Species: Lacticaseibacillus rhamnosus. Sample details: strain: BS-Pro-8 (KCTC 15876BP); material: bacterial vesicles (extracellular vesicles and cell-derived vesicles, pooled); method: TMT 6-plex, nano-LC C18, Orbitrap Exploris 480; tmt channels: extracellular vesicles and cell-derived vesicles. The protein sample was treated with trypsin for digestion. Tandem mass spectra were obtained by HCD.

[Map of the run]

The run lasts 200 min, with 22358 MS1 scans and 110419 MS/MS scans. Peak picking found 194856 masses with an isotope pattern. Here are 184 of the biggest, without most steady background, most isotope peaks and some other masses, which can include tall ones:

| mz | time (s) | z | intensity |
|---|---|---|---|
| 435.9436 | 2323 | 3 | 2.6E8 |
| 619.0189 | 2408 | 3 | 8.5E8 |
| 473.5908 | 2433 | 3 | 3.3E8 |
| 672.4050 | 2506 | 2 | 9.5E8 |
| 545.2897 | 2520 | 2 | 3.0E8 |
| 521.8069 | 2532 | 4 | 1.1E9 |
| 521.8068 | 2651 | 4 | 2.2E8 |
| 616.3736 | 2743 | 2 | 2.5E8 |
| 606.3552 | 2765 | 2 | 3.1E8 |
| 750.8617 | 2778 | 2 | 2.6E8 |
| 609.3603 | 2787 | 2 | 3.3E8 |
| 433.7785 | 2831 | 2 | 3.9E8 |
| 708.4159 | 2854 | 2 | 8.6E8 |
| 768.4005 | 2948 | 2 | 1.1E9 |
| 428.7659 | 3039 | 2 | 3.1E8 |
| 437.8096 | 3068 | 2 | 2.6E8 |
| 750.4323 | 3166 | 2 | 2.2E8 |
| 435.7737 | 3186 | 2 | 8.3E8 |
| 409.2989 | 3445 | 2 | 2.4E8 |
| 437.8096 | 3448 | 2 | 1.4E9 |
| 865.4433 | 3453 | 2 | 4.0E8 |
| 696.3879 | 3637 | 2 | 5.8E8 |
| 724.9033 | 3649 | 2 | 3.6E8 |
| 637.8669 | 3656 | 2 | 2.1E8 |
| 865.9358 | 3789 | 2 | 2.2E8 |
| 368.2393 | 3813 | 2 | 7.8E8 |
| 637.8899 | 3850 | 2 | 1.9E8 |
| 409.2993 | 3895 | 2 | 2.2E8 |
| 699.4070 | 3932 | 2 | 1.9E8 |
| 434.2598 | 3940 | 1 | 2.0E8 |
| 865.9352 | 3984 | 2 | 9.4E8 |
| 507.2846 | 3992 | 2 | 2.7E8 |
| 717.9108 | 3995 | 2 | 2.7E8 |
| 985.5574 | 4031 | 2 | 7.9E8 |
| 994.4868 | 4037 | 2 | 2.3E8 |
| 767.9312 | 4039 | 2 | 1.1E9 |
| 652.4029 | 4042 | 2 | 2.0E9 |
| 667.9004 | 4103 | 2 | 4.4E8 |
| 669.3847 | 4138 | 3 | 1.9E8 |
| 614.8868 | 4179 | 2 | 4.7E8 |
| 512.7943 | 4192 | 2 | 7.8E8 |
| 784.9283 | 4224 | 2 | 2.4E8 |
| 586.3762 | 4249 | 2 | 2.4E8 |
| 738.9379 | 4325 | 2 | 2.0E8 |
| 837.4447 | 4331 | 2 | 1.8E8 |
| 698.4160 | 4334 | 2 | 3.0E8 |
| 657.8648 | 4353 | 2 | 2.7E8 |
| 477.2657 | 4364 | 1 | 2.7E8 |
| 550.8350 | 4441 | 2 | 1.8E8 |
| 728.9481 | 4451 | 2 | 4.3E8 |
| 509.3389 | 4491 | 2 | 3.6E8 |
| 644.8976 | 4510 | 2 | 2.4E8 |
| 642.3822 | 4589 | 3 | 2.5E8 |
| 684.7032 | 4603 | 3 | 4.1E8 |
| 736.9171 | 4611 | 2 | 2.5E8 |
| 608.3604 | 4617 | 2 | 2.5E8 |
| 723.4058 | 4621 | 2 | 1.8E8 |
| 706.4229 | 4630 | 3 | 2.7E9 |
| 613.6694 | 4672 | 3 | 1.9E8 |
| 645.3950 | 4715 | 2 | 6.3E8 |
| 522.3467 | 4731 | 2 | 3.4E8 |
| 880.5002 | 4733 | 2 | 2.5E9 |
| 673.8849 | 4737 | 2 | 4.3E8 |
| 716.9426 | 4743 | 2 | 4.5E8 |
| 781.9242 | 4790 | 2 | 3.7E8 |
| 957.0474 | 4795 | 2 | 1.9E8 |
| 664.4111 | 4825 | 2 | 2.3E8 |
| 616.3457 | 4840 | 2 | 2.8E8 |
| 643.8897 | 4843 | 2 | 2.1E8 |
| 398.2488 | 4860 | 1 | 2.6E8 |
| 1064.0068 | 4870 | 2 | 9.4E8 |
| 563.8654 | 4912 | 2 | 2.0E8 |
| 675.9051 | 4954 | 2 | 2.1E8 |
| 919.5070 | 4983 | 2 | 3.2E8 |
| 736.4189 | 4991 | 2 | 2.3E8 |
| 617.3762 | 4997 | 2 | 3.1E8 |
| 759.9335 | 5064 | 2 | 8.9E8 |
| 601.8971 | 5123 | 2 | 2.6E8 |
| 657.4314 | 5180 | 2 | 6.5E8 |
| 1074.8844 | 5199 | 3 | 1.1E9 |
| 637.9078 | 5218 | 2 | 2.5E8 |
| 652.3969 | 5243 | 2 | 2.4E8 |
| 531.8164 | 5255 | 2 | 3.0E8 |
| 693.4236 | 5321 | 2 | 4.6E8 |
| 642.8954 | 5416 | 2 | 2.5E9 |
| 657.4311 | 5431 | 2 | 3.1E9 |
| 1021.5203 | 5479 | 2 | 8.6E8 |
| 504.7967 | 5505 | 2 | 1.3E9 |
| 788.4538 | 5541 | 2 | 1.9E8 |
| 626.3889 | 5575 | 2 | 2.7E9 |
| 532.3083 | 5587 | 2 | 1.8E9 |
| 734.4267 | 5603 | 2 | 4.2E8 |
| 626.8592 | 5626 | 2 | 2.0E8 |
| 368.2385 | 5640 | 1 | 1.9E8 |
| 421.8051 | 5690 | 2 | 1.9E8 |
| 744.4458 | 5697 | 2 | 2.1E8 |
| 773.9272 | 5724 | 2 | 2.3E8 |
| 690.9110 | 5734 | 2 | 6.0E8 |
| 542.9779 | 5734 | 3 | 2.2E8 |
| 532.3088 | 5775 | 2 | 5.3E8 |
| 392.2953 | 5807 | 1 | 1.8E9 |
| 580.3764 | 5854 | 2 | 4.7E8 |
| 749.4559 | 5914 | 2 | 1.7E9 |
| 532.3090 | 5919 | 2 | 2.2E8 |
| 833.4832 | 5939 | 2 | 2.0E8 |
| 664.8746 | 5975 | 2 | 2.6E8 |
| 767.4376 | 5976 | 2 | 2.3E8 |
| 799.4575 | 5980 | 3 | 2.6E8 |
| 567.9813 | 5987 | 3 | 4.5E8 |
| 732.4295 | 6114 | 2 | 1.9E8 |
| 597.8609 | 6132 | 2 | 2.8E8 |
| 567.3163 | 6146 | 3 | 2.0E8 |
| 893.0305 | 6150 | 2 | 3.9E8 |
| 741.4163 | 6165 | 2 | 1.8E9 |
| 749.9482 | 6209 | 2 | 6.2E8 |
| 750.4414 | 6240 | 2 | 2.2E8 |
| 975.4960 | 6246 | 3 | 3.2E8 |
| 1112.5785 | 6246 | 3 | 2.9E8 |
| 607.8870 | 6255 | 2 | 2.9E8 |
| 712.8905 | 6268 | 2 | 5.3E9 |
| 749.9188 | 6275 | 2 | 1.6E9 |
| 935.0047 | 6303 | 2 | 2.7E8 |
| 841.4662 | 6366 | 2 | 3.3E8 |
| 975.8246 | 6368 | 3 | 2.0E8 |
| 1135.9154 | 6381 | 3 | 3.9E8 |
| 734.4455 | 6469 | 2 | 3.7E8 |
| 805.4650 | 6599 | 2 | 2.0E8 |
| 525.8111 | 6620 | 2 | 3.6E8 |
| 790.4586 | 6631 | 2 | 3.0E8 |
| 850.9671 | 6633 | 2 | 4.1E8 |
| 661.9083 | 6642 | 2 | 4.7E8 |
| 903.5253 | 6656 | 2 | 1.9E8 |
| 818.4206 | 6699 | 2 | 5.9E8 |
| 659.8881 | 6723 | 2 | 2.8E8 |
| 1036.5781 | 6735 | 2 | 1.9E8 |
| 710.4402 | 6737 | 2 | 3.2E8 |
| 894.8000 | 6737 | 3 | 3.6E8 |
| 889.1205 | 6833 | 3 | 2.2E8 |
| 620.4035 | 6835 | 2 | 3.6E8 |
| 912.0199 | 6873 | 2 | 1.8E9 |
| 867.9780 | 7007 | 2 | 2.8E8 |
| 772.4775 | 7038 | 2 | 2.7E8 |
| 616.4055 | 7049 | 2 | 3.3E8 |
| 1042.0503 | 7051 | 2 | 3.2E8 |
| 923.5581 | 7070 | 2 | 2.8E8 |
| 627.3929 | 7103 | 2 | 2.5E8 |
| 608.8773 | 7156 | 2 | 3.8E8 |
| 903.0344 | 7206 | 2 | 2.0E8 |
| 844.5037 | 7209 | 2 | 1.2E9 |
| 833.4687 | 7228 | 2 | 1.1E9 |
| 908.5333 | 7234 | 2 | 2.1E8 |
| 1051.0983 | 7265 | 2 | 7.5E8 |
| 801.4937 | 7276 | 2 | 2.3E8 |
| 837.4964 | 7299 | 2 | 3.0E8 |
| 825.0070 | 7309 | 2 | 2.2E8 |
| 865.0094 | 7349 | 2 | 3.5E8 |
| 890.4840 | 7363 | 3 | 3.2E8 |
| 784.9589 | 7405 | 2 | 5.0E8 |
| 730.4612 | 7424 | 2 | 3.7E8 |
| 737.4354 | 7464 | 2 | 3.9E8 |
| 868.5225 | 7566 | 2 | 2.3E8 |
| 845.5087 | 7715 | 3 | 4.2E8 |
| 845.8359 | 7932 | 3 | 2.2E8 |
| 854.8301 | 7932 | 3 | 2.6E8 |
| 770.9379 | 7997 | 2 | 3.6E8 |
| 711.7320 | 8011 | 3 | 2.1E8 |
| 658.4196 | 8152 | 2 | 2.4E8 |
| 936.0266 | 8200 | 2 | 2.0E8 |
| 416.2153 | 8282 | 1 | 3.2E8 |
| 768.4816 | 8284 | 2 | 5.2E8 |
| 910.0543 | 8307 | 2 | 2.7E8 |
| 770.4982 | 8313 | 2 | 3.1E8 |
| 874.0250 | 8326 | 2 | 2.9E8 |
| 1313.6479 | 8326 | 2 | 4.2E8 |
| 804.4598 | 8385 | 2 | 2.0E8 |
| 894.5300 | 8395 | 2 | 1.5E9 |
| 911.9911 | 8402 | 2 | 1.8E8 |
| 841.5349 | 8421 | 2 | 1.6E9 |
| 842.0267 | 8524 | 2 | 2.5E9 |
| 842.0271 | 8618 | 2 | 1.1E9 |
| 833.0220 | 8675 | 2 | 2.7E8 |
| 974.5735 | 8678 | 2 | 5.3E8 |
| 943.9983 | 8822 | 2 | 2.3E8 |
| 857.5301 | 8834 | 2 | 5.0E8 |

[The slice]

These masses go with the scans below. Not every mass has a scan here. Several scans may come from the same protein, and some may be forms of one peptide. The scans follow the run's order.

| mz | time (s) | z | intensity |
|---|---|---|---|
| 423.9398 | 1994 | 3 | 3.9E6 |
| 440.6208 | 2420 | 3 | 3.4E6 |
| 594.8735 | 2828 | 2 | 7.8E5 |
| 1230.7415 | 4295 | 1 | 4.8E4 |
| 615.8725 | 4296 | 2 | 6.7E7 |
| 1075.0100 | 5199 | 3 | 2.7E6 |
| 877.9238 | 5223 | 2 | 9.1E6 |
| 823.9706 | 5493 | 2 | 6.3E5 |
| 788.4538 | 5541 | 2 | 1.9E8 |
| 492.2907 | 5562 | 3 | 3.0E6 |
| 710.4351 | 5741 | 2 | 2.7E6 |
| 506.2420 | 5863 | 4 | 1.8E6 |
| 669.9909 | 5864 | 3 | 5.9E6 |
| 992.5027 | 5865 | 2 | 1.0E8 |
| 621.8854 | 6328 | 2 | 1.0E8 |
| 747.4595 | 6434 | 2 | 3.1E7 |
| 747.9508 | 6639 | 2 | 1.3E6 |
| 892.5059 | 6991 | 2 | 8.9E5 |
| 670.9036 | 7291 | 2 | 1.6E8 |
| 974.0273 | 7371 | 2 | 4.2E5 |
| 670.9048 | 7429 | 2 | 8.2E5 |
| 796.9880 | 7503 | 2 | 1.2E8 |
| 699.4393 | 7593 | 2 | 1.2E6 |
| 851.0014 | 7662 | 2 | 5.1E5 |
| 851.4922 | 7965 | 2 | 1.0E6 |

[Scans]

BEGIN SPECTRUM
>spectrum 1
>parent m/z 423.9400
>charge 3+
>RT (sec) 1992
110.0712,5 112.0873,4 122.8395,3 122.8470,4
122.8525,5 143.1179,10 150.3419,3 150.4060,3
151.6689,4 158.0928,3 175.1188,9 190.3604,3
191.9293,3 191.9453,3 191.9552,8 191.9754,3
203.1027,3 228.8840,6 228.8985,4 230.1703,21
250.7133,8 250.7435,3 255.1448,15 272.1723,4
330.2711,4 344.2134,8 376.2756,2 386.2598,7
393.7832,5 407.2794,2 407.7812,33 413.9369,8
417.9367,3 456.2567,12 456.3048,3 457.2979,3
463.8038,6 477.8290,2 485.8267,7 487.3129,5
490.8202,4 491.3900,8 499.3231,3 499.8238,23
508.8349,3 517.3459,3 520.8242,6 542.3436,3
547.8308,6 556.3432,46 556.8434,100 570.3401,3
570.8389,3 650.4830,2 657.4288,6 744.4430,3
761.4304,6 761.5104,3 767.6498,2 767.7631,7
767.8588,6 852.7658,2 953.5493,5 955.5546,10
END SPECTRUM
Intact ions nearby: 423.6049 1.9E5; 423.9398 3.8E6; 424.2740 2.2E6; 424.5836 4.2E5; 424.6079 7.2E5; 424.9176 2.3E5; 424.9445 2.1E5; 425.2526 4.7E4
What it could be:
#1 [TMT6plex]-NLK[TMT6plex]PSPR 99%
Source protein: Glucose-1-phosphate thymidylyltransferase (rmlA, Q58Z18)
Peak labels:
m/z 112.0873: R-NH3 immonium
m/z 158.0928: y1-NH3
m/z 175.1188: y1
m/z 230.1703: whole tag
m/z 255.1448: y2-NH3
m/z 272.1723: y2
m/z 344.2134: b1
m/z 407.7812: b3^2
m/z 417.9367: precursor-H2O^3
m/z 456.2567: y4
m/z 456.3048: b4^2
m/z 457.2979: b2
m/z 463.8038: y6^2
m/z 490.8202: b5-H2O^2
m/z 499.8238: b5^2

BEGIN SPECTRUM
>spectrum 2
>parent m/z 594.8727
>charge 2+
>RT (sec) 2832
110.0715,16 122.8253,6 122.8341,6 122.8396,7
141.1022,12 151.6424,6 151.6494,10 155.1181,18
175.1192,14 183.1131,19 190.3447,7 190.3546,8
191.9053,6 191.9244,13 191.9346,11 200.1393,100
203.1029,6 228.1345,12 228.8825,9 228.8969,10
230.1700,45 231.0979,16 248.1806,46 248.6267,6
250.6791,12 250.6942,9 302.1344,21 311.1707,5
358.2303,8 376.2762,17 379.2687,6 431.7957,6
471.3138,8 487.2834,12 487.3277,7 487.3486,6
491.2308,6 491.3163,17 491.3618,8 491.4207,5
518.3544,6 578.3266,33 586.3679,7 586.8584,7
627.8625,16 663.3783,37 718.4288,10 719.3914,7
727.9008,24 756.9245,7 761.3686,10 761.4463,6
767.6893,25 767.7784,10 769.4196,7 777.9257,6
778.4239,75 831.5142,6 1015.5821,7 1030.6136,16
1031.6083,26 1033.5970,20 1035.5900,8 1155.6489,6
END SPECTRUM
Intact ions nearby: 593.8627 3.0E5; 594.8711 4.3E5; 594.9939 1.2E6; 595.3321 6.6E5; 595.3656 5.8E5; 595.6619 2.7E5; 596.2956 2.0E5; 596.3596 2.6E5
What it could be:
#1 [TMT6plex]-QIAEAAK[TMT6plex] 85%
Source protein: Peptide methionine sulfoxide reductase MsrA (msrA, A0AAP8J3E5)
Peak labels:
m/z 230.1700: whole tag
m/z 358.2303: b1
m/z 376.2762: y1
m/z 471.3138: b2
m/z 518.3544: y3
m/z 718.4288: y5
m/z 831.5142: y6

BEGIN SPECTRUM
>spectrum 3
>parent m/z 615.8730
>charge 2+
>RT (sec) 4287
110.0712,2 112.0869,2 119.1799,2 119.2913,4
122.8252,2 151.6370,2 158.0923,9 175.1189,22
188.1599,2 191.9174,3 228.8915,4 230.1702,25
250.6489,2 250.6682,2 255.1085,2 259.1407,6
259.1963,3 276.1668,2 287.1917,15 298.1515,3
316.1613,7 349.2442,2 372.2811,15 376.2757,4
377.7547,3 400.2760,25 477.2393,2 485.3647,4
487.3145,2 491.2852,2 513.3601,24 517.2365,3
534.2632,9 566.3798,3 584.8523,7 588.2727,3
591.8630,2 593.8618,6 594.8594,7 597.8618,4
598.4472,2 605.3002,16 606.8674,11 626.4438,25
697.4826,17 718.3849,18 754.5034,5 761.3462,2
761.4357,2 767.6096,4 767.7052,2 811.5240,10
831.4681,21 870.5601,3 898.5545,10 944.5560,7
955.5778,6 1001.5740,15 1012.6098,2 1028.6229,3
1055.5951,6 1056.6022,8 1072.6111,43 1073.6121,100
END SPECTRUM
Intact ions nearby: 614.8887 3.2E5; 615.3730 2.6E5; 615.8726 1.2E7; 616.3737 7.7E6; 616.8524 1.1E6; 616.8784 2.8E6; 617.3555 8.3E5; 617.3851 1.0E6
What it could be:
#1 [TMT6plex]-GIILAGGSGTR 99%
Source protein: Glucose-1-phosphate thymidylyltransferase (rmlA, Q58Z18)
Peak labels:
m/z 112.0869: R-NH3 immonium
m/z 158.0923: y1-NH3
m/z 175.1189: y1
m/z 230.1702: whole tag
m/z 259.1407: y2-NH3
m/z 259.1963: a1
m/z 276.1668: y2
m/z 287.1917: b1
m/z 316.1613: y3-NH3
m/z 372.2811: a2
m/z 400.2760: b2
m/z 477.2393: y5
m/z 485.3647: a3
m/z 513.3601: b3
m/z 517.2365: y6-NH3
m/z 534.2632: y6
m/z 588.2727: y7-NH3
m/z 598.4472: a4
m/z 605.3002: y7
m/z 606.8674: precursor-H2O^2
m/z 626.4438: b4
m/z 697.4826: b5
m/z 718.3849: y8
m/z 754.5034: b6
m/z 811.5240: b7
m/z 831.4681: y9
m/z 870.5601: a8
m/z 898.5545: b8
m/z 944.5560: y10
m/z 955.5778: b9

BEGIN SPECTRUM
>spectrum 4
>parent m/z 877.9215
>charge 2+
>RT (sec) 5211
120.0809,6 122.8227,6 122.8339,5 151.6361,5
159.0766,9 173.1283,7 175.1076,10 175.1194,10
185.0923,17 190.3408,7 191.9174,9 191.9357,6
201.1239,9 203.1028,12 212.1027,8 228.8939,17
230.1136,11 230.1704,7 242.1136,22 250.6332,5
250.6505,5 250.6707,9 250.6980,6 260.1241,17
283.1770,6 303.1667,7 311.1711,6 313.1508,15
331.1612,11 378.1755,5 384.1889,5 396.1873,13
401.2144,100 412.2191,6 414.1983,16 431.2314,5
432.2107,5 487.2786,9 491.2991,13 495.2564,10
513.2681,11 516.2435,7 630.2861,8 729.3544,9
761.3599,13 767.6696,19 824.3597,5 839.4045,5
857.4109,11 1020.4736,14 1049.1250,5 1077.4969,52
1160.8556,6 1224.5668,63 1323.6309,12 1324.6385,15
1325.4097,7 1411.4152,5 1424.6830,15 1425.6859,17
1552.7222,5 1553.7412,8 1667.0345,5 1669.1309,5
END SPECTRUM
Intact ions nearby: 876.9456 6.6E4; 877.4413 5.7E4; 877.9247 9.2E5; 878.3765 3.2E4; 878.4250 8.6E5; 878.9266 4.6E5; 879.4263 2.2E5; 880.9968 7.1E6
What it could be:
#1 TTGATVFGYQVNDPER 99%
Source protein: Glucose-1-phosphate thymidylyltransferase (rmlA, Q58Z18)
Peak labels:
m/z 120.0809: F immonium
m/z 159.0766: TG internal
m/z 173.1283: TV-CO internal
m/z 175.1076: a2
m/z 175.1194: y1
m/z 185.0923: b2-H2O
m/z 201.1239: TV internal
m/z 203.1028: b2
m/z 212.1027: TGA-H2O internal
m/z 230.1136: TGA internal
m/z 242.1136: b3-H2O
m/z 260.1241: b3
m/z 303.1667: a4
m/z 313.1508: b4-H2O
m/z 331.1612: b4
m/z 384.1889: y3-NH3
m/z 401.2144: y3
m/z 414.1983: b5-H2O
m/z 432.2107: b5
m/z 513.2681: b6-H2O
m/z 516.2435: y4
m/z 630.2861: y5
m/z 729.3544: y6
m/z 839.4045: y7-H2O
m/z 857.4109: y7
m/z 1020.4736: y8
m/z 1077.4969: y9
m/z 1224.5668: y10
m/z 1323.6309: y11
m/z 1324.6385: y11 M+1
m/z 1424.6830: y12
m/z 1425.6859: y12 M+1

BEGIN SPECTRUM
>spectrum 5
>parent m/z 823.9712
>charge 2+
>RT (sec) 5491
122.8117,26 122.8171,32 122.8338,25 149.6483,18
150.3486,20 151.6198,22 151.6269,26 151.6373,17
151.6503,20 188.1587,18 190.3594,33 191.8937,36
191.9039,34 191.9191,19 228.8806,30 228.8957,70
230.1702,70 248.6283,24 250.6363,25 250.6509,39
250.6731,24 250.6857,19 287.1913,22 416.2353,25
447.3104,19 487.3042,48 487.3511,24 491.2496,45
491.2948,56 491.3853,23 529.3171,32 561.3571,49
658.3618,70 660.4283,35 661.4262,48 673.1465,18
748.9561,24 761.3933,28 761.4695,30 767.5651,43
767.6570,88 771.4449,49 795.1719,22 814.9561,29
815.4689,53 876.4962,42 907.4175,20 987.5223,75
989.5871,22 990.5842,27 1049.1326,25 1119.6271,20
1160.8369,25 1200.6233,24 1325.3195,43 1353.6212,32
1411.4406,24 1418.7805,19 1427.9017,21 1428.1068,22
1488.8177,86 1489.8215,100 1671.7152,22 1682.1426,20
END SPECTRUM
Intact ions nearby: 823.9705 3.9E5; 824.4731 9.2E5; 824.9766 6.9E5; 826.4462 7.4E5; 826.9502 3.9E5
What it could be:
#1 [TMT6plex]-GELEITDVNK[TMT6plex]A 99%
Source protein: Glucose-1-phosphate thymidylyltransferase (rmlA, Q58Z18)
Peak labels:
m/z 230.1702: whole tag
m/z 287.1913: b1
m/z 416.2353: b2
m/z 447.3104: y2
m/z 529.3171: b3
m/z 561.3571: y3
m/z 658.3618: b4
m/z 660.4283: y4
m/z 771.4449: b5
m/z 814.9561: precursor-H2O^2
m/z 815.4689: precursor-NH3^2
m/z 876.4962: y6
m/z 987.5223: b7
m/z 989.5871: y7
m/z 990.5842: y7 M+1
m/z 1200.6233: b9

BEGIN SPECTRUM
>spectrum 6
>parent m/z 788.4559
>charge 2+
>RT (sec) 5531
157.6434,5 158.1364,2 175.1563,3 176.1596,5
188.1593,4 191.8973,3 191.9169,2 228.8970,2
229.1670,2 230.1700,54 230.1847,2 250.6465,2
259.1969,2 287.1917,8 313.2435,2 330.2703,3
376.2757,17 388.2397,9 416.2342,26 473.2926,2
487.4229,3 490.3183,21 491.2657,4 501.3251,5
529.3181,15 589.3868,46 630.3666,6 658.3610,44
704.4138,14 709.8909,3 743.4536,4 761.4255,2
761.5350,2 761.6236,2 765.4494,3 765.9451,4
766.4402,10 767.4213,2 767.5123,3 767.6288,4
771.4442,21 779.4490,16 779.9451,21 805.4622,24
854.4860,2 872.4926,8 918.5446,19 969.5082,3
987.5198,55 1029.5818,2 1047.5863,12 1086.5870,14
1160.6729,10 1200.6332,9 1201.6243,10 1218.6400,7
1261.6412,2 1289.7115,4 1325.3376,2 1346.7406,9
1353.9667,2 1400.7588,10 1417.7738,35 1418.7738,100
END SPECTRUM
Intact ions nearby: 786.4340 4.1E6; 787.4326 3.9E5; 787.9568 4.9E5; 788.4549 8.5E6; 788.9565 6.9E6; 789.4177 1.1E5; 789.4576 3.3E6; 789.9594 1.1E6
Relative to scan 5, the neutral mass is about 71.03 Da lighter. Shared peaks include that scan's b1, b2, b3, b4, b5, b7 and b9. Moved by the same mass: scan 5's y2 to 376.2757 (y1 here), y3 to 490.3183 (y2 here), y4 to 589.3868 (y3 here), y6 to 805.4622 (y5 here), y7 to 918.5446 (y6 here).
What it could be:
#1 [TMT6plex]-GELEITDVNK[TMT6plex] 99%
Source protein: Glucose-1-phosphate thymidylyltransferase (rmlA, Q58Z18)
Peak labels:
m/z 230.1700: whole tag
m/z 259.1969: a1
m/z 287.1917: b1
m/z 376.2757: y1
m/z 388.2397: a2
m/z 416.2342: b2
m/z 473.2926: y2-NH3
m/z 490.3183: y2
m/z 501.3251: a3
m/z 529.3181: b3
m/z 589.3868: y3
m/z 630.3666: a4
m/z 658.3610: b4
m/z 704.4138: y4
m/z 743.4536: a5
m/z 771.4442: b5
m/z 779.4490: precursor-H2O^2
m/z 779.9451: precursor-NH3^2
m/z 805.4622: y5
m/z 854.4860: b6-H2O
m/z 872.4926: b6
m/z 918.5446: y6
m/z 969.5082: b7-H2O
m/z 987.5198: b7
m/z 1029.5818: y7-H2O
m/z 1047.5863: y7
m/z 1086.5870: b8
m/z 1160.6729: y8
m/z 1200.6332: b9
m/z 1289.7115: y9

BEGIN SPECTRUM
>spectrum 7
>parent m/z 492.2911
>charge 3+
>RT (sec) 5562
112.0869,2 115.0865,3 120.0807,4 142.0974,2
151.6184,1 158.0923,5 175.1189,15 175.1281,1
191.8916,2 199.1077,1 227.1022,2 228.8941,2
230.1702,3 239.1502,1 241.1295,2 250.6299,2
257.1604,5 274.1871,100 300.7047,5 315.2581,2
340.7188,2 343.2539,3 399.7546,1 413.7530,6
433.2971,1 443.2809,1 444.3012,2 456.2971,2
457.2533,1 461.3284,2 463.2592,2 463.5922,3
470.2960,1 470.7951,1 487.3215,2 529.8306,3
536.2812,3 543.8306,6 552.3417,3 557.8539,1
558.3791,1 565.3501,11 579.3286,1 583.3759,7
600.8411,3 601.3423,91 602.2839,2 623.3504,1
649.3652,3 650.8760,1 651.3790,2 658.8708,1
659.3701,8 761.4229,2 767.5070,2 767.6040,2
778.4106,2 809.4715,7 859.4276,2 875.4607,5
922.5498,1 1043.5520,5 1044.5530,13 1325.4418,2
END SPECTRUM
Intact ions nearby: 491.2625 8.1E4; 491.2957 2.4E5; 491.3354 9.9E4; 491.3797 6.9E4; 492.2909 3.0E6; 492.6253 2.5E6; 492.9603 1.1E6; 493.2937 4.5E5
What it could be:
#1 [TMT6plex]-ITRPELFDVR 99%
Source protein: Noncanonical pyrimidine nucleotidase, YjjG family (E6L36_10985, A0A508Z9D7)
Peak labels:
m/z 112.0869: R-NH3 immonium
m/z 120.0807: F immonium
m/z 158.0923: y1-NH3
m/z 175.1189: y1
m/z 199.1077: PE-CO internal
m/z 227.1022: PE internal
m/z 230.1702: whole tag
m/z 257.1604: y2-NH3
m/z 274.1871: y2
m/z 300.7047: b3^2
m/z 315.2581: a1
m/z 340.7188: b4-NH3^2
m/z 343.2539: b1
m/z 413.7530: b5^2
m/z 444.3012: b2
m/z 470.2960: b6^2
m/z 470.7951: b6^2 M+1
m/z 536.2812: y4
m/z 543.8306: b7^2
m/z 583.3759: b3-NH3
m/z 601.3423: b8^2
m/z 602.2839: PELFD internal
m/z 649.3652: y5
m/z 650.8760: b9^2
m/z 651.3790: b9^2 M+1
m/z 778.4106: y6
m/z 809.4715: b5-NH3
m/z 875.4607: y7
m/z 922.5498: b6-NH3

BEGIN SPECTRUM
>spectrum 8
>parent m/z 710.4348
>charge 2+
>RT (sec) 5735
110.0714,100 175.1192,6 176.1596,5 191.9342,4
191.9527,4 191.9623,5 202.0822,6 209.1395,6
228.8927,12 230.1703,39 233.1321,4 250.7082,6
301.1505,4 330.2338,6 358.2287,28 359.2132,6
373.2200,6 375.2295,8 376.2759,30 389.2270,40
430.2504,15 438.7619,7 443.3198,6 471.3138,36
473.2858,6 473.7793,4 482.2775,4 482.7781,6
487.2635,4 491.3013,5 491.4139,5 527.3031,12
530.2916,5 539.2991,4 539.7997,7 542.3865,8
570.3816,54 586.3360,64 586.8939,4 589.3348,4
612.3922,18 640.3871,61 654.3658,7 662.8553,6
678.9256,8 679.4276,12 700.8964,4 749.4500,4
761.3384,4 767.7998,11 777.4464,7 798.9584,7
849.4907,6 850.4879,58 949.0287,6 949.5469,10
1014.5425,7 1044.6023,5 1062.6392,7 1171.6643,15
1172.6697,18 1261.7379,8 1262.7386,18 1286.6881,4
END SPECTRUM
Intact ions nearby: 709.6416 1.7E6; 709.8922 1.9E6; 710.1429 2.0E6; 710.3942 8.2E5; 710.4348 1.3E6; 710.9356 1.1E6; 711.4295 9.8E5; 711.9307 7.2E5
What it could be:
#1 [TMT6plex]-QLVPVYDK[TMT6plex] 98%
Source protein: Glucose-1-phosphate thymidylyltransferase (rmlA, Q58Z18)
Peak labels:
m/z 230.1703: whole tag
m/z 330.2338: a1
m/z 358.2287: b1
m/z 376.2759: y1
m/z 443.3198: a2
m/z 471.3138: b2
m/z 491.3013: y2
m/z 542.3865: a3
m/z 570.3816: b3
m/z 654.3658: y3
m/z 850.4879: y5
m/z 949.5469: y6
m/z 1044.6023: b7
m/z 1062.6392: y7

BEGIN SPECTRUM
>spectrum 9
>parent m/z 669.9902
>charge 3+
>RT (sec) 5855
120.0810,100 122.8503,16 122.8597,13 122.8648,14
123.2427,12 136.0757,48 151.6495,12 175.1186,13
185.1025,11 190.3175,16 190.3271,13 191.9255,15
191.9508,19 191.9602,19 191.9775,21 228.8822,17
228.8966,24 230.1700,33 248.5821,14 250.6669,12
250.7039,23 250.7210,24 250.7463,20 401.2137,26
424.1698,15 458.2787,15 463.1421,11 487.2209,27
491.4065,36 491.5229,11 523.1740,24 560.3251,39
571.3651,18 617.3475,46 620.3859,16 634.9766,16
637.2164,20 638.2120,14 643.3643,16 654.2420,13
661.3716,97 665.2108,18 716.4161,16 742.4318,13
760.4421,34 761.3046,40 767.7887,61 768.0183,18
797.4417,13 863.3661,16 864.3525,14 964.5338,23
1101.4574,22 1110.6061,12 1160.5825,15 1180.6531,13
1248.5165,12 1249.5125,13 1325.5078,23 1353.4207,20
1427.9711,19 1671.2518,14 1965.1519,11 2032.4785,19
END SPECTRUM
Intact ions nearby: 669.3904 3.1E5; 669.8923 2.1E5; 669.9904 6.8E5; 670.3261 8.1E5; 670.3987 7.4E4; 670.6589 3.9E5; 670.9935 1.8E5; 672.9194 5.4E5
What it could be:
#1 [TMT6plex]-TTGATVFGYQVNDPER with an aluminium ion in place of three protons (+23.958 Da) (unlocalised) 90%
Source protein: Glucose-1-phosphate thymidylyltransferase (rmlA, Q58Z18)
Peak labels:
m/z 120.0810: F immonium
m/z 136.0757: Y immonium
m/z 175.1186: y1
m/z 230.1700: whole tag
m/z 401.2137: y3
m/z 523.1740: y4-NH3
m/z 560.3251: b4
m/z 637.2164: y5-NH3
m/z 643.3643: b5-H2O
m/z 654.2420: y5
m/z 661.3716: b5
m/z 742.4318: b6-H2O
m/z 760.4421: b6
m/z 863.3661: y7-H2O
m/z 864.3525: y7-NH3
m/z 964.5338: b8
m/z 1101.4574: y9
m/z 1248.5165: y10
m/z 1249.5125: y10 M+1

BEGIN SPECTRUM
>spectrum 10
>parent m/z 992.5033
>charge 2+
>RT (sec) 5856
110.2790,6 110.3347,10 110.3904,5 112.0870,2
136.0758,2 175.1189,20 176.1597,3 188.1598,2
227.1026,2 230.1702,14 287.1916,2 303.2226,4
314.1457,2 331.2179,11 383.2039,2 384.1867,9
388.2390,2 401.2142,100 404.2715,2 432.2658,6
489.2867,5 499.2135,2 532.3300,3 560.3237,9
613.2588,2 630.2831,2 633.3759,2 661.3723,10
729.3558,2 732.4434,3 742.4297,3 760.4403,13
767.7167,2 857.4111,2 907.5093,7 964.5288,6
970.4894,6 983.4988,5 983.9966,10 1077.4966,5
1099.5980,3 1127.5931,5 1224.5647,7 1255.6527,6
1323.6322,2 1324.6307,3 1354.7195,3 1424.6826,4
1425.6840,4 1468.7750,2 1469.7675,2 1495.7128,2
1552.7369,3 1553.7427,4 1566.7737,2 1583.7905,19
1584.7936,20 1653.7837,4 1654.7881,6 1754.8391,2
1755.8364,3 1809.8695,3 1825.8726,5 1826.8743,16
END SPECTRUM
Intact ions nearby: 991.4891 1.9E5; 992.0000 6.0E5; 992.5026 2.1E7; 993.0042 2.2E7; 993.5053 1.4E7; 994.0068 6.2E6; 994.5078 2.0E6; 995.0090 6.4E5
Compared with scan 4, the neutral mass is about 229.16 Da heavier. Shared peaks include scan 4's y3, y5, y6, y7, y9, y10, y11 and y12. Moved by the same mass: scan 4's b2 to 432.2658, b3 to 489.2867, b4 to 560.3237, b5 to 661.3723.
What it could be:
#1 [TMT6plex]-TTGATVFGYQVNDPER 99%
Source protein: Glucose-1-phosphate thymidylyltransferase (rmlA, Q58Z18)
Peak labels:
m/z 112.0870: R-NH3 immonium
m/z 136.0758: Y immonium
m/z 175.1189: y1
m/z 227.1026: PE internal
m/z 230.1702: whole tag
m/z 303.2226: a1
m/z 331.2179: b1
m/z 383.2039: y3-H2O
m/z 384.1867: y3-NH3
m/z 401.2142: y3
m/z 404.2715: a2
m/z 432.2658: b2
m/z 489.2867: b3
m/z 499.2135: y4-NH3
m/z 532.3300: a4
m/z 560.3237: b4
m/z 613.2588: y5-NH3
m/z 630.2831: y5
m/z 633.3759: a5
m/z 661.3723: b5
m/z 729.3558: y6
m/z 732.4434: a6
m/z 742.4297: b6-H2O
m/z 760.4403: b6
m/z 857.4111: y7
m/z 907.5093: b7
m/z 964.5288: b8
m/z 983.4988: precursor-H2O^2
m/z 983.9966: precursor-NH3^2
m/z 1077.4966: y9
m/z 1099.5980: a9
m/z 1127.5931: b9
m/z 1224.5647: y10
m/z 1255.6527: b10
m/z 1323.6322: y11
m/z 1324.6307: y11 M+1
m/z 1354.7195: b11
m/z 1424.6826: y12
m/z 1425.6840: y12 M+1
m/z 1468.7750: b12
m/z 1469.7675: b12 M+1
m/z 1495.7128: y13
m/z 1552.7369: y14
m/z 1553.7427: y14 M+1
m/z 1566.7737: b13-NH3
m/z 1583.7905: b13
m/z 1584.7936: b13 M+1
m/z 1653.7837: y15
m/z 1654.7881: y15 M+1

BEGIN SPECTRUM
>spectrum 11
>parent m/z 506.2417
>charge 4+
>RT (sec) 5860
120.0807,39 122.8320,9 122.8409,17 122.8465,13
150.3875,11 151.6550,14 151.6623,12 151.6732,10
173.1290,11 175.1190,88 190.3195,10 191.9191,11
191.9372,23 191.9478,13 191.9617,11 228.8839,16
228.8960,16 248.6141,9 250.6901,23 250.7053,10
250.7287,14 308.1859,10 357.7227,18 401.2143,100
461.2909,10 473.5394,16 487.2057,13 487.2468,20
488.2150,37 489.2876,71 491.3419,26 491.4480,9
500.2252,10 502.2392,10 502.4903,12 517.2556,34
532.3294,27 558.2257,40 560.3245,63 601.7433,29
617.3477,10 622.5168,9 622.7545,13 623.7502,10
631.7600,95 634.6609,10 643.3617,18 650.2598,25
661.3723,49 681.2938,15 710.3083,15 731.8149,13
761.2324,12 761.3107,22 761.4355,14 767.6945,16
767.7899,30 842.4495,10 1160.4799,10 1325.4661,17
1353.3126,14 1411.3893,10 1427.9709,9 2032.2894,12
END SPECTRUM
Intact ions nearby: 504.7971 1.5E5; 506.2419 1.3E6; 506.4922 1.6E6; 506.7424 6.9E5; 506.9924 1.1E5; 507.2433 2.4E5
What it could be:
#1 [TMT6plex]-TTGATVFGYQVNDPER with a calcium ion in place of two protons (+37.947 Da) (unlocalised) 40%
Source protein: Glucose-1-phosphate thymidylyltransferase (rmlA, Q58Z18), if the peptide is right
Peak labels:
m/z 120.0807: F immonium
m/z 175.1190: y1
m/z 401.2143: y3
m/z 461.2909: a3
m/z 489.2876: b3
m/z 532.3294: a4
m/z 558.2257: y9^2
m/z 560.3245: b4
m/z 622.7545: y10-H2O^2
m/z 631.7600: y10^2
m/z 643.3617: b5-H2O
m/z 661.3723: b5
m/z 681.2938: y11^2
m/z 731.8149: y12^2

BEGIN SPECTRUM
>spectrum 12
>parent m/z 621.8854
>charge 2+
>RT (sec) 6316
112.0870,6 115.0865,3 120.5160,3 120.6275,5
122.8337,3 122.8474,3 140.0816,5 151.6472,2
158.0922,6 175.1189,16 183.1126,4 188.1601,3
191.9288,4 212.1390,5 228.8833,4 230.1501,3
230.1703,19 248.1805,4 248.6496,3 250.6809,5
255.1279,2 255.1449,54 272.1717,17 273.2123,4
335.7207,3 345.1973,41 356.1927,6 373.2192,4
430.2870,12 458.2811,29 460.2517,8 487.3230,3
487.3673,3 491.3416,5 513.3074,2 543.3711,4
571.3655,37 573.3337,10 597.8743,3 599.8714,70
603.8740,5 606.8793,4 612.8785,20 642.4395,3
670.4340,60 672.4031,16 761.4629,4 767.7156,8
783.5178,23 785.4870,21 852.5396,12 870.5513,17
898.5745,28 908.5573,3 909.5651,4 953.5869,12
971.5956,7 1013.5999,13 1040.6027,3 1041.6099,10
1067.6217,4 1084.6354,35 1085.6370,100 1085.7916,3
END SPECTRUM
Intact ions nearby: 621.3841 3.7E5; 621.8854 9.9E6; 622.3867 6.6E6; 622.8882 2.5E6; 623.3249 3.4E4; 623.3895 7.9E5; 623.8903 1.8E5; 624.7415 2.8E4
What it could be:
#1 [TMT6plex]-DILVISTPR 99%
Source protein: Glucose-1-phosphate thymidylyltransferase (rmlA, Q58Z18)
Peak labels:
m/z 112.0870: R-NH3 immonium
m/z 158.0922: y1-NH3
m/z 175.1189: y1
m/z 230.1703: whole tag
m/z 255.1449: y2-NH3
m/z 272.1717: y2
m/z 345.1973: b1
m/z 356.1927: y3-NH3
m/z 373.2192: y3
m/z 430.2870: a2
m/z 458.2811: b2
m/z 460.2517: y4
m/z 543.3711: a3
m/z 571.3655: b3
m/z 573.3337: y5
m/z 612.8785: precursor-H2O^2
m/z 642.4395: a4
m/z 670.4340: b4
m/z 672.4031: y6
m/z 783.5178: b5
m/z 785.4870: y7
m/z 852.5396: b6-H2O
m/z 870.5513: b6
m/z 898.5745: y8
m/z 953.5869: b7-H2O
m/z 971.5956: b7

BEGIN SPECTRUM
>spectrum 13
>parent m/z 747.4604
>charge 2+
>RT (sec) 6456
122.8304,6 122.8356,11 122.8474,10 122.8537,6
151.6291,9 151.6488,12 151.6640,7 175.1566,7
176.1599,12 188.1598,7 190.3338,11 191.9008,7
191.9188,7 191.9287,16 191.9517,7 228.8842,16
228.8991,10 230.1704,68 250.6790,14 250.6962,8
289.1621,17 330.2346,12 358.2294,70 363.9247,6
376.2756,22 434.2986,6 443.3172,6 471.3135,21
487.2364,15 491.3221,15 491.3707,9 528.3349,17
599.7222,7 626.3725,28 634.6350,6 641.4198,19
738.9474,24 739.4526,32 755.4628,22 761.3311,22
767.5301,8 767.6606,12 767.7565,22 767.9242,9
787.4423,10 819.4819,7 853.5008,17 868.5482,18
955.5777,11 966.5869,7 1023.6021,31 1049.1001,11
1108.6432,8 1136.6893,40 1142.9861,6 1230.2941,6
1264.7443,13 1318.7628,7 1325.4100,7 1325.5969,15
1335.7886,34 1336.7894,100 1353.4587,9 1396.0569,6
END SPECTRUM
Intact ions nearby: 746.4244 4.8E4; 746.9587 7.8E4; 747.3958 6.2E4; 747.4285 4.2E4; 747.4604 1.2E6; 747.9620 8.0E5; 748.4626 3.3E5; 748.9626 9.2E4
What it could be:
#1 [TMT6plex]-QLGLNISYK[TMT6plex] 99%
Source protein: Glucose-1-phosphate thymidylyltransferase (rmlA, Q58Z18)
Peak labels:
m/z 230.1704: whole tag
m/z 330.2346: a1
m/z 358.2294: b1
m/z 376.2756: y1
m/z 443.3172: a2
m/z 471.3135: b2
m/z 528.3349: b3
m/z 626.3725: y3
m/z 641.4198: b4
m/z 738.9474: precursor-NH3^2
m/z 739.4526: y4
m/z 755.4628: b5
m/z 853.5008: y5
m/z 868.5482: b6
m/z 955.5777: b7
m/z 966.5869: y6
m/z 1023.6021: y7
m/z 1136.6893: y8

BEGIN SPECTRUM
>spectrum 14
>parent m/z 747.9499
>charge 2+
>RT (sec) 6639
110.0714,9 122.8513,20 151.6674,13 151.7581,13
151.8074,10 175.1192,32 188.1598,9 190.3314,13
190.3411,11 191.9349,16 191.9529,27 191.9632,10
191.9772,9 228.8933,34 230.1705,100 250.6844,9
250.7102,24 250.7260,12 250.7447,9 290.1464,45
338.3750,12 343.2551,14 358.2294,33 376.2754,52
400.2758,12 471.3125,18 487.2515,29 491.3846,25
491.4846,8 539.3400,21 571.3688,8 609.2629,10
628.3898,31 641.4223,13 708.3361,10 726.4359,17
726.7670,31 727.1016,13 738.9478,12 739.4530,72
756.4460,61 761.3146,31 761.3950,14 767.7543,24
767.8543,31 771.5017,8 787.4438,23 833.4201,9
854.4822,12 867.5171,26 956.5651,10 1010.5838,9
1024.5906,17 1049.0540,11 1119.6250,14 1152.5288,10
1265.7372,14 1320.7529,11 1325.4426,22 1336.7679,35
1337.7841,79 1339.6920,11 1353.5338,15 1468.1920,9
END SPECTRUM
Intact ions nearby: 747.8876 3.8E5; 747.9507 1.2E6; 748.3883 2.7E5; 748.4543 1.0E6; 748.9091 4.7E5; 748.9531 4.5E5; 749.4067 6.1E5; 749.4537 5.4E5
Relative to scan 13, the neutral mass is about 0.98 Da heavier. Shared peaks include scan 13's b1, b2, b4, y1 and y4. Shifted by that mass: that scan's b5 to 756.4460, b7 to 956.5651, y5 to 854.4822, y7 to 1024.5906.
What it could be:
#1 [TMT6plex]-QLGLN[Deamidated]ISYK[TMT6plex] 99%
Source protein: Glucose-1-phosphate thymidylyltransferase (rmlA, Q58Z18)
Peak labels:
m/z 230.1705: whole tag
m/z 358.2294: b1
m/z 376.2754: y1
m/z 471.3125: b2
m/z 539.3400: y2
m/z 641.4223: b4
m/z 738.9478: precursor-H2O^2
m/z 739.4530: y4
m/z 756.4460: b5
m/z 854.4822: y5
m/z 956.5651: b7
m/z 1024.5906: y7
m/z 1119.6250: b8

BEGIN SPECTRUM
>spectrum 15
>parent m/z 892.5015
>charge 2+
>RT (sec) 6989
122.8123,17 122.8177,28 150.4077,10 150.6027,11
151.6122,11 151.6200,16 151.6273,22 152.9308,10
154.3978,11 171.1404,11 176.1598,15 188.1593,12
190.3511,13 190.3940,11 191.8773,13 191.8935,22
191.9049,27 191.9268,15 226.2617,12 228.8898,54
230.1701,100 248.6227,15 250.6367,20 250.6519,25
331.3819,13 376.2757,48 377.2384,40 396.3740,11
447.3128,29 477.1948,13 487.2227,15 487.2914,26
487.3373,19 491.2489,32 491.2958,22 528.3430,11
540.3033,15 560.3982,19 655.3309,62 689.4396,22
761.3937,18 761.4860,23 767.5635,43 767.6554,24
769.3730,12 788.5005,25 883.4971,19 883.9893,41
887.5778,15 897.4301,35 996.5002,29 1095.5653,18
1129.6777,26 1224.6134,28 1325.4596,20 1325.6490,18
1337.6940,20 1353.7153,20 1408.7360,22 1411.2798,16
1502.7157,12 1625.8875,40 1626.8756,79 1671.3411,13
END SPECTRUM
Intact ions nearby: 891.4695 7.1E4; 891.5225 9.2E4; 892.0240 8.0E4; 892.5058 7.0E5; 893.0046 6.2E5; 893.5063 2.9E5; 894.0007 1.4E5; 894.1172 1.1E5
What it could be:
#1 [TMT6plex]-FYDNQVVEIAK[TMT6plex] 99%
Source protein: Glucose-1-phosphate thymidylyltransferase (rmlA, Q58Z18)
Peak labels:
m/z 230.1701: whole tag
m/z 376.2757: y1
m/z 377.2384: b1
m/z 447.3128: y2
m/z 540.3033: b2
m/z 560.3982: y3
m/z 655.3309: b3
m/z 689.4396: y4
m/z 769.3730: b4
m/z 788.5005: y5
m/z 883.4971: precursor-H2O^2
m/z 883.9893: precursor-NH3^2
m/z 887.5778: y6
m/z 897.4301: b5
m/z 996.5002: b6
m/z 1095.5653: b7
m/z 1129.6777: y8
m/z 1224.6134: b8
m/z 1337.6940: b9
m/z 1408.7360: b10

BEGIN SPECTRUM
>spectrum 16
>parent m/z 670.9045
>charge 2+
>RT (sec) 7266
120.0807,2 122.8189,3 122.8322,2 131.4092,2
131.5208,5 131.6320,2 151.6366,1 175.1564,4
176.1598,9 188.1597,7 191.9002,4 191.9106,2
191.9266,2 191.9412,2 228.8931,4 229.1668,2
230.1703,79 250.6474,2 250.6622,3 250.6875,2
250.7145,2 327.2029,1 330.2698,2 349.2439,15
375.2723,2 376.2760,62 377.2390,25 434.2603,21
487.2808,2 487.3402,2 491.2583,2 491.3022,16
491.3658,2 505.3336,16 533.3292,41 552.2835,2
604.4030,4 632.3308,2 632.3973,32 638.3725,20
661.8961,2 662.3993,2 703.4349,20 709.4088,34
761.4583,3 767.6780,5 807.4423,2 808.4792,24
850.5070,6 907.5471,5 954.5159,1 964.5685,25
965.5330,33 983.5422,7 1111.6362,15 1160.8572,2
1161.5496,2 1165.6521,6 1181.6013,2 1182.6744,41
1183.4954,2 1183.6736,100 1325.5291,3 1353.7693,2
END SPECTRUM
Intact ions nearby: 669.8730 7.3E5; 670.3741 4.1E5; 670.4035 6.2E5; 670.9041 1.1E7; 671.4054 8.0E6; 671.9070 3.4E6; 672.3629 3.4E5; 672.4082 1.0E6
What it could be:
#1 [TMT6plex]-FGVVAFDK[TMT6plex] 99%
Source protein: Glucose-1-phosphate thymidylyltransferase (rmlA, Q58Z18)
Peak labels:
m/z 120.0807: F immonium
m/z 230.1703: whole tag
m/z 327.2029: GVVA internal
m/z 349.2439: a1
m/z 376.2760: y1
m/z 377.2390: b1
m/z 434.2603: b2
m/z 491.3022: y2
m/z 505.3336: a3
m/z 533.3292: b3
m/z 604.4030: a4
m/z 632.3973: b4
m/z 638.3725: y3
m/z 661.8961: precursor-H2O^2
m/z 662.3993: precursor-H2O^2 M+1
m/z 703.4349: b5
m/z 709.4088: y4
m/z 808.4792: y5
m/z 850.5070: b6
m/z 907.5471: y6
m/z 964.5685: y7
m/z 965.5330: b7

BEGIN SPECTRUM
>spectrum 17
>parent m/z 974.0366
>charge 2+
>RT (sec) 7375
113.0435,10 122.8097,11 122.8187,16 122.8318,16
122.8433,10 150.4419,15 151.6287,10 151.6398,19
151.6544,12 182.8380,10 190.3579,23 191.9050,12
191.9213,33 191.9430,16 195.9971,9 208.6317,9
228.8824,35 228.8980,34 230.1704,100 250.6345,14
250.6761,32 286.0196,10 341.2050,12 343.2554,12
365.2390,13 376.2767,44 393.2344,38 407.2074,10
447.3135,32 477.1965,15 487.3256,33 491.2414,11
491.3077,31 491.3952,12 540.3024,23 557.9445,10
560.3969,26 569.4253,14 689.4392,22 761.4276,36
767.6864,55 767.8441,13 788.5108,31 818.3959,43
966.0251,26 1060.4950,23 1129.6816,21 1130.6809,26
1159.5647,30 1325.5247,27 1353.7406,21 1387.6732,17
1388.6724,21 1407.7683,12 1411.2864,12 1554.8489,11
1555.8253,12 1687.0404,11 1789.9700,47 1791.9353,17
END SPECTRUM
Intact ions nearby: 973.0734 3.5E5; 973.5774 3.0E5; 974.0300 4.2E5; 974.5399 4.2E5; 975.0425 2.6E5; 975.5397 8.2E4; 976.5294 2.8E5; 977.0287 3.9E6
Relative to scan 15, this peptide measures about 163.07 Da heavier. Shared peaks include that scan's y1, y2, y3, y4, y5 and y8. Shifted by that mass: scan 15's b1 to 540.3024 (b2 here), b3 to 818.3959 (b4 here), b5 to 1060.4950 (b6 here), b6 to 1159.5647 (b7 here), b8 to 1387.6732 (b9 here).
What it could be:
#1 [TMT6plex]-YFYDNQVVEIAK[TMT6plex] 99%
Source protein: Glucose-1-phosphate thymidylyltransferase (rmlA, Q58Z18)
Peak labels:
m/z 230.1704: whole tag
m/z 365.2390: a1
m/z 376.2767: y1
m/z 393.2344: b1
m/z 447.3135: y2
m/z 540.3024: b2
m/z 560.3969: y3
m/z 689.4392: y4
m/z 788.5108: y5
m/z 818.3959: b4
m/z 1060.4950: b6
m/z 1129.6816: y8
m/z 1130.6809: y8 M+1
m/z 1159.5647: b7
m/z 1387.6732: b9
m/z 1388.6724: b9 M+1
m/z 1407.7683: y10
m/z 1554.8489: y11

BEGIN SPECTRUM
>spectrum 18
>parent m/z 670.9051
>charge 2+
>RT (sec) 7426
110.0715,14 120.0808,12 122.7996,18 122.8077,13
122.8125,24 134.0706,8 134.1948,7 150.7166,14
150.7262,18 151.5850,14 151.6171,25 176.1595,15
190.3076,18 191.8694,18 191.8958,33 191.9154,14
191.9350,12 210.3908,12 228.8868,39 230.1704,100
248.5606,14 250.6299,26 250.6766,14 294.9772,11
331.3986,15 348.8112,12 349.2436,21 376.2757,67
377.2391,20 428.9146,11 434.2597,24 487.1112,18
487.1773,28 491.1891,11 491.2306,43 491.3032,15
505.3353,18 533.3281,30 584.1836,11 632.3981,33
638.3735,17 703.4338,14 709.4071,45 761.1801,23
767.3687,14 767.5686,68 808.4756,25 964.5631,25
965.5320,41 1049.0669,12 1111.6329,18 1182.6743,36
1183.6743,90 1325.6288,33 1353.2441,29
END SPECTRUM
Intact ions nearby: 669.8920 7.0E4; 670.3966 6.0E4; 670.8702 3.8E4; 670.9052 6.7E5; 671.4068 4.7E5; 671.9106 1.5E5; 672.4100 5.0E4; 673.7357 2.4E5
Same precursor as scan 16, but 3 min later. Recurring here: scan 16's b5, b7, y1, y2, y3, y4, y5 and y7.
What it could be:
#1 [TMT6plex]-FGVVAFDK[TMT6plex] 99%
Source protein: Glucose-1-phosphate thymidylyltransferase (rmlA, Q58Z18)
Peak labels:
m/z 120.0808: F immonium
m/z 230.1704: whole tag
m/z 349.2436: a1
m/z 376.2757: y1
m/z 377.2391: b1
m/z 434.2597: b2
m/z 491.3032: y2
m/z 505.3353: a3
m/z 533.3281: b3
m/z 632.3981: b4
m/z 638.3735: y3
m/z 703.4338: b5
m/z 709.4071: y4
m/z 808.4756: y5
m/z 964.5631: y7
m/z 965.5320: b7

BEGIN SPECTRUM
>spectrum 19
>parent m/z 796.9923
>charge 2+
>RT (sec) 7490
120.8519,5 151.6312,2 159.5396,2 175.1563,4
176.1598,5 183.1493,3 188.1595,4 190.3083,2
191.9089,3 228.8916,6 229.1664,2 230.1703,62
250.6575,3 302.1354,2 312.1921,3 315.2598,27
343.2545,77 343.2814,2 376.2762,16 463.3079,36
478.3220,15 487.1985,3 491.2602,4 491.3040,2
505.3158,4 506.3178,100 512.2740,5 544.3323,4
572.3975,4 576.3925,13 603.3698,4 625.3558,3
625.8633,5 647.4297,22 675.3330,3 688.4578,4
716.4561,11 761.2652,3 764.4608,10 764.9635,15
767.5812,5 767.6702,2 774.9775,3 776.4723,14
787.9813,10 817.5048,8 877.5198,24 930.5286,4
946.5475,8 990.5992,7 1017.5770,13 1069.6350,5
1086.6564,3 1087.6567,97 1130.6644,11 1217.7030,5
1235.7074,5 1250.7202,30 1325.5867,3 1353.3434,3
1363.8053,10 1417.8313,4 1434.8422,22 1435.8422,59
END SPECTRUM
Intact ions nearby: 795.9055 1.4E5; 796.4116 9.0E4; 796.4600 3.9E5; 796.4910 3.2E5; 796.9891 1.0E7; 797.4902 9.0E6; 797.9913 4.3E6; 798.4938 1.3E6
What it could be:
#1 [TMT6plex]-LYPITEAISK[TMT6plex] 99%
Source protein: Glucose-1-phosphate thymidylyltransferase (rmlA, Q58Z18)
Peak labels:
m/z 230.1703: whole tag
m/z 302.1354: TEA internal
m/z 312.1921: PIT internal
m/z 315.2598: a1
m/z 343.2545: b1
m/z 376.2762: y1
m/z 463.3079: y2
m/z 478.3220: a2
m/z 506.3178: b2
m/z 512.2740: PITEA internal
m/z 544.3323: y8^2
m/z 576.3925: y3
m/z 603.3698: b3
m/z 625.3558: PITEAI internal
m/z 625.8633: y9^2
m/z 647.4297: y4
m/z 688.4578: a4
m/z 716.4561: b4
m/z 776.4723: y5
m/z 787.9813: precursor-H2O^2
m/z 817.5048: b5
m/z 877.5198: y6
m/z 946.5475: b6
m/z 990.5992: y7
m/z 1017.5770: b7
m/z 1087.6567: y8
m/z 1130.6644: b8
m/z 1217.7030: b9
m/z 1250.7202: y9

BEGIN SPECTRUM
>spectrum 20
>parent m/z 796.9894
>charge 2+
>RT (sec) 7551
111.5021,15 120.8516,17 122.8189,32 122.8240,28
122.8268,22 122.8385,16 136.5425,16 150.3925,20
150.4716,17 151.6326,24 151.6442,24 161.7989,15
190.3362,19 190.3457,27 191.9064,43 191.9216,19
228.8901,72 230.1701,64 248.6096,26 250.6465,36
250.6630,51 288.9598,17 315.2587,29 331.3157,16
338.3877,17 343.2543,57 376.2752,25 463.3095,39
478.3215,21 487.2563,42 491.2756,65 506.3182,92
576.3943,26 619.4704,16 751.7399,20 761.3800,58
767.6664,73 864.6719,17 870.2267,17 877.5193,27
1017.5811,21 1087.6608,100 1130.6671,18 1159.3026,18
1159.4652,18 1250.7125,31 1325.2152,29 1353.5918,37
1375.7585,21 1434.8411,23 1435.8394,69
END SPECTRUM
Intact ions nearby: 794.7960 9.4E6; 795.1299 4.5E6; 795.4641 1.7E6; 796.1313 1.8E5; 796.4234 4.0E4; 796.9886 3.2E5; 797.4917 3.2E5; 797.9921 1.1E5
Same precursor as scan 19. Shared peaks include scan 19's b7, b8, y1, y2, y3, y6, y8 and y9.
What it could be:
#1 [TMT6plex]-LYPITEAISK[TMT6plex] 99%
Source protein: Glucose-1-phosphate thymidylyltransferase (rmlA, Q58Z18)
Peak labels:
m/z 230.1701: whole tag
m/z 315.2587: a1
m/z 343.2543: b1
m/z 376.2752: y1
m/z 463.3095: y2
m/z 478.3215: a2
m/z 506.3182: b2
m/z 576.3943: y3
m/z 877.5193: y6
m/z 1017.5811: b7
m/z 1087.6608: y8
m/z 1130.6671: b8
m/z 1250.7125: y9

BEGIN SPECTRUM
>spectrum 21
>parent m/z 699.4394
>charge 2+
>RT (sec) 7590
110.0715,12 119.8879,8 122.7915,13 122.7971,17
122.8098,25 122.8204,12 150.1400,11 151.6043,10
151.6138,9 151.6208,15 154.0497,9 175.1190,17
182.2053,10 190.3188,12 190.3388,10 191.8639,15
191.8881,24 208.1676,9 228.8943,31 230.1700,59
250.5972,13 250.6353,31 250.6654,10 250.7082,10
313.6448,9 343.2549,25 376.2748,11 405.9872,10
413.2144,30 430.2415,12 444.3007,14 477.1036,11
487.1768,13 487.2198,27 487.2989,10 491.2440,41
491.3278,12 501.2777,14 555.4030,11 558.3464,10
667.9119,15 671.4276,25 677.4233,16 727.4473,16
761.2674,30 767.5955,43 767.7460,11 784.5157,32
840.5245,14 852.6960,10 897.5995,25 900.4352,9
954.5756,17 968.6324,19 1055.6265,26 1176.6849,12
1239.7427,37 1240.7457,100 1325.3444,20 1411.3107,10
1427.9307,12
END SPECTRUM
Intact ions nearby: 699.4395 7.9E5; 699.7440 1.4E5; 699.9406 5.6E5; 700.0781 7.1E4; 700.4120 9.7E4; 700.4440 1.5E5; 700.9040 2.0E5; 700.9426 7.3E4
What it could be:
#1 [TMT6plex]-LTNLLLAPGTR 99%
Source protein: Peptide methionine sulfoxide reductase MsrA (msrA, A0AAP8J3E5)
Peak labels:
m/z 175.1190: y1
m/z 230.1700: whole tag
m/z 343.2549: b1
m/z 413.2144: y4-NH3
m/z 430.2415: y4
m/z 444.3007: b2
m/z 501.2777: y5
m/z 558.3464: b3
m/z 671.4276: b4
m/z 727.4473: y7
m/z 784.5157: b5
m/z 840.5245: y8
m/z 897.5995: b6
m/z 954.5756: y9
m/z 968.6324: b7
m/z 1055.6265: y10

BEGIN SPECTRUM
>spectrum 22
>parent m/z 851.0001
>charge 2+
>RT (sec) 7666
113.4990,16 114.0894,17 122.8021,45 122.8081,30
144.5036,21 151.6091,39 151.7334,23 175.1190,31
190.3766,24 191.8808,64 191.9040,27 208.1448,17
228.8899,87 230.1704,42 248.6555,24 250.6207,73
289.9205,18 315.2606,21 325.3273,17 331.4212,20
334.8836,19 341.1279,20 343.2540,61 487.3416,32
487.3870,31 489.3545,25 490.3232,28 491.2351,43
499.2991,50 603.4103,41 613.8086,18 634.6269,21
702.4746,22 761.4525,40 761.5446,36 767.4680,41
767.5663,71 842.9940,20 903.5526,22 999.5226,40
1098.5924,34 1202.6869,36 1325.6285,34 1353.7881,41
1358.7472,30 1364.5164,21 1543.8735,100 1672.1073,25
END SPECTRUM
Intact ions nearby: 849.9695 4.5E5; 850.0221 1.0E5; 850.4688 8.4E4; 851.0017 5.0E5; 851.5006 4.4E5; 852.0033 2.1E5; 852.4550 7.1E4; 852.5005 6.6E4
What it could be:
#1 [TMT6plex]-LFIVSNGIEPVQR 99%
Source protein: Noncanonical pyrimidine nucleotidase, YjjG family (E6L36_10985, A0A508Z9D7)
Peak labels:
m/z 175.1190: y1
m/z 230.1704: whole tag
m/z 315.2606: a1
m/z 343.2540: b1
m/z 490.3232: b2
m/z 499.2991: y4
m/z 603.4103: b3
m/z 702.4746: b4
m/z 903.5526: b6
m/z 999.5226: y9
m/z 1098.5924: y10
m/z 1202.6869: b9
m/z 1358.7472: y12

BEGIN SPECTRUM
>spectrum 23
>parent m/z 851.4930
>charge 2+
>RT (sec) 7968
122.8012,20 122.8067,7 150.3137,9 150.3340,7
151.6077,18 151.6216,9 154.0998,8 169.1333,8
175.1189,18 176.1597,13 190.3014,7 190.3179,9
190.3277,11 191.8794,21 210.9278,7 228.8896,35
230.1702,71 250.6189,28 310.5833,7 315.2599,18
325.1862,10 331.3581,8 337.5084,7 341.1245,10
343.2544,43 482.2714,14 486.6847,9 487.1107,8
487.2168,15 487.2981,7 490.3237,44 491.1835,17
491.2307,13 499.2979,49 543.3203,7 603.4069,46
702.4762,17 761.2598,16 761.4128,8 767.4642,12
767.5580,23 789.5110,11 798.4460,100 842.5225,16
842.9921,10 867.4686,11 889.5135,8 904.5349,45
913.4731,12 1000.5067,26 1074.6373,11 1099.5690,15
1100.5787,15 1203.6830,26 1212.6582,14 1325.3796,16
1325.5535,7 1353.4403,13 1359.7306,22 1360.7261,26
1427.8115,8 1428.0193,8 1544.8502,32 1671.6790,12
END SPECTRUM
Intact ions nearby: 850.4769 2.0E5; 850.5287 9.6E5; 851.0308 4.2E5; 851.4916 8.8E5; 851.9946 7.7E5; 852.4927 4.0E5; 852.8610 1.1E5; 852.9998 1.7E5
Against scan 22, the neutral mass is about 0.99 Da heavier. Shared peaks include scan 22's b1, b2, b3, b4, y1 and y4. Moved by the same mass: scan 22's b6 to 904.5349, b9 to 1203.6830, y9 to 1000.5067, y10 to 1099.5690, y12 to 1359.7306.
What it could be:
#1 [TMT6plex]-LFIVSN[Deamidated]GIEPVQR 99%
Source protein: Noncanonical pyrimidine nucleotidase, YjjG family (E6L36_10985, A0A508Z9D7)
Peak labels:
m/z 175.1189: y1
m/z 230.1702: whole tag
m/z 315.2599: a1
m/z 325.1862: PVQ internal
m/z 343.2544: b1
m/z 482.2714: y4-NH3
m/z 490.3237: b2
m/z 499.2979: y4
m/z 603.4069: b3
m/z 702.4762: b4
m/z 789.5110: b5
m/z 798.4460: y7
m/z 904.5349: b6
m/z 913.4731: y8
m/z 1000.5067: y9
m/z 1074.6373: b8
m/z 1099.5690: y10
m/z 1100.5787: y10 M+1
m/z 1203.6830: b9
m/z 1212.6582: y11
m/z 1359.7306: y12
m/z 1360.7261: y12 M+1

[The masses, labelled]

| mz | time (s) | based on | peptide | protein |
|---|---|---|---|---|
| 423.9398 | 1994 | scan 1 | [TMT6plex]-NLK[TMT6plex]PSPR | rmlA |
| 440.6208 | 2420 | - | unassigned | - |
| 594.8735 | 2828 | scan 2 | [TMT6plex]-QIAEAAK[TMT6plex] | msrA |
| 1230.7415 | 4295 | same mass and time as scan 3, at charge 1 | [TMT6plex]-GIILAGGSGTR | rmlA |
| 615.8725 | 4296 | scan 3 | [TMT6plex]-GIILAGGSGTR | rmlA |
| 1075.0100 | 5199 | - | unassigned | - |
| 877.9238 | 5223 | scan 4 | TTGATVFGYQVNDPER | rmlA |
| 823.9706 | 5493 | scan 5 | [TMT6plex]-GELEITDVNK[TMT6plex]A | rmlA |
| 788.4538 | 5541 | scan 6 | [TMT6plex]-GELEITDVNK[TMT6plex] | rmlA |
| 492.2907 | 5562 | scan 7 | [TMT6plex]-ITRPELFDVR | Noncanonical pyrimidine nucleotidase, YjjG family (A0A508Z9D7) |
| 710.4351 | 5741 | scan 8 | [TMT6plex]-QLVPVYDK[TMT6plex] | rmlA |
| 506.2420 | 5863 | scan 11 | [TMT6plex]-TTGATVFGYQVNDPER plus a calcium ion in place of two protons (+37.947 Da), site not determined (only a guess) | rmlA, if the peptide is right |
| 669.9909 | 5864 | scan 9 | [TMT6plex]-TTGATVFGYQVNDPER, carrying an aluminium ion in place of three protons (+23.958 Da) at an undetermined site | rmlA |
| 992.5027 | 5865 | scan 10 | [TMT6plex]-TTGATVFGYQVNDPER | rmlA |
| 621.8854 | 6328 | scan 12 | [TMT6plex]-DILVISTPR | rmlA |
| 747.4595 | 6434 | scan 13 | [TMT6plex]-QLGLNISYK[TMT6plex] | rmlA |
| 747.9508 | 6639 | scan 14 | [TMT6plex]-QLGLN[Deamidated]ISYK[TMT6plex] | rmlA |
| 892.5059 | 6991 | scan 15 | [TMT6plex]-FYDNQVVEIAK[TMT6plex] | rmlA |
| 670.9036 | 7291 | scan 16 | [TMT6plex]-FGVVAFDK[TMT6plex] | rmlA |
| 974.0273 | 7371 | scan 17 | [TMT6plex]-YFYDNQVVEIAK[TMT6plex] | rmlA |
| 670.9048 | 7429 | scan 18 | [TMT6plex]-FGVVAFDK[TMT6plex] | rmlA |
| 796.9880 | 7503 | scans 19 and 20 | [TMT6plex]-LYPITEAISK[TMT6plex] | rmlA |
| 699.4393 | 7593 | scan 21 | [TMT6plex]-LTNLLLAPGTR | msrA |
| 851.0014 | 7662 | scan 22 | [TMT6plex]-LFIVSNGIEPVQR | Noncanonical pyrimidine nucleotidase, YjjG family (A0A508Z9D7) |
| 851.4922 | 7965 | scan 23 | [TMT6plex]-LFIVSN[Deamidated]GIEPVQR | Noncanonical pyrimidine nucleotidase, YjjG family (A0A508Z9D7) |

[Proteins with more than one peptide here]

- Scans 1, 3, 4, 5, 6, 8, 9, 10, 12, 13, 14, 15, 16, 17, 18, 19 and 20: 12 peptides of Glucose-1-phosphate thymidylyltransferase (rmlA, Q58Z18). These scans cover residues 3-31, 48-56, 70-78, 127-150 and 174-203 of its 290 residues. Scan 11 may belong here too.
- Scans 2 and 21: 2 peptides of Peptide methionine sulfoxide reductase MsrA (msrA, A0AAP8J3E5). These scans cover residues 13-23 and 202-208 of its 279 residues.
- Scans 7, 22 and 23: 2 peptides of Noncanonical pyrimidine nucleotidase, YjjG family (E6L36_10985, A0A508Z9D7). These scans cover residues 59-68 and 115-127 of its 227 residues.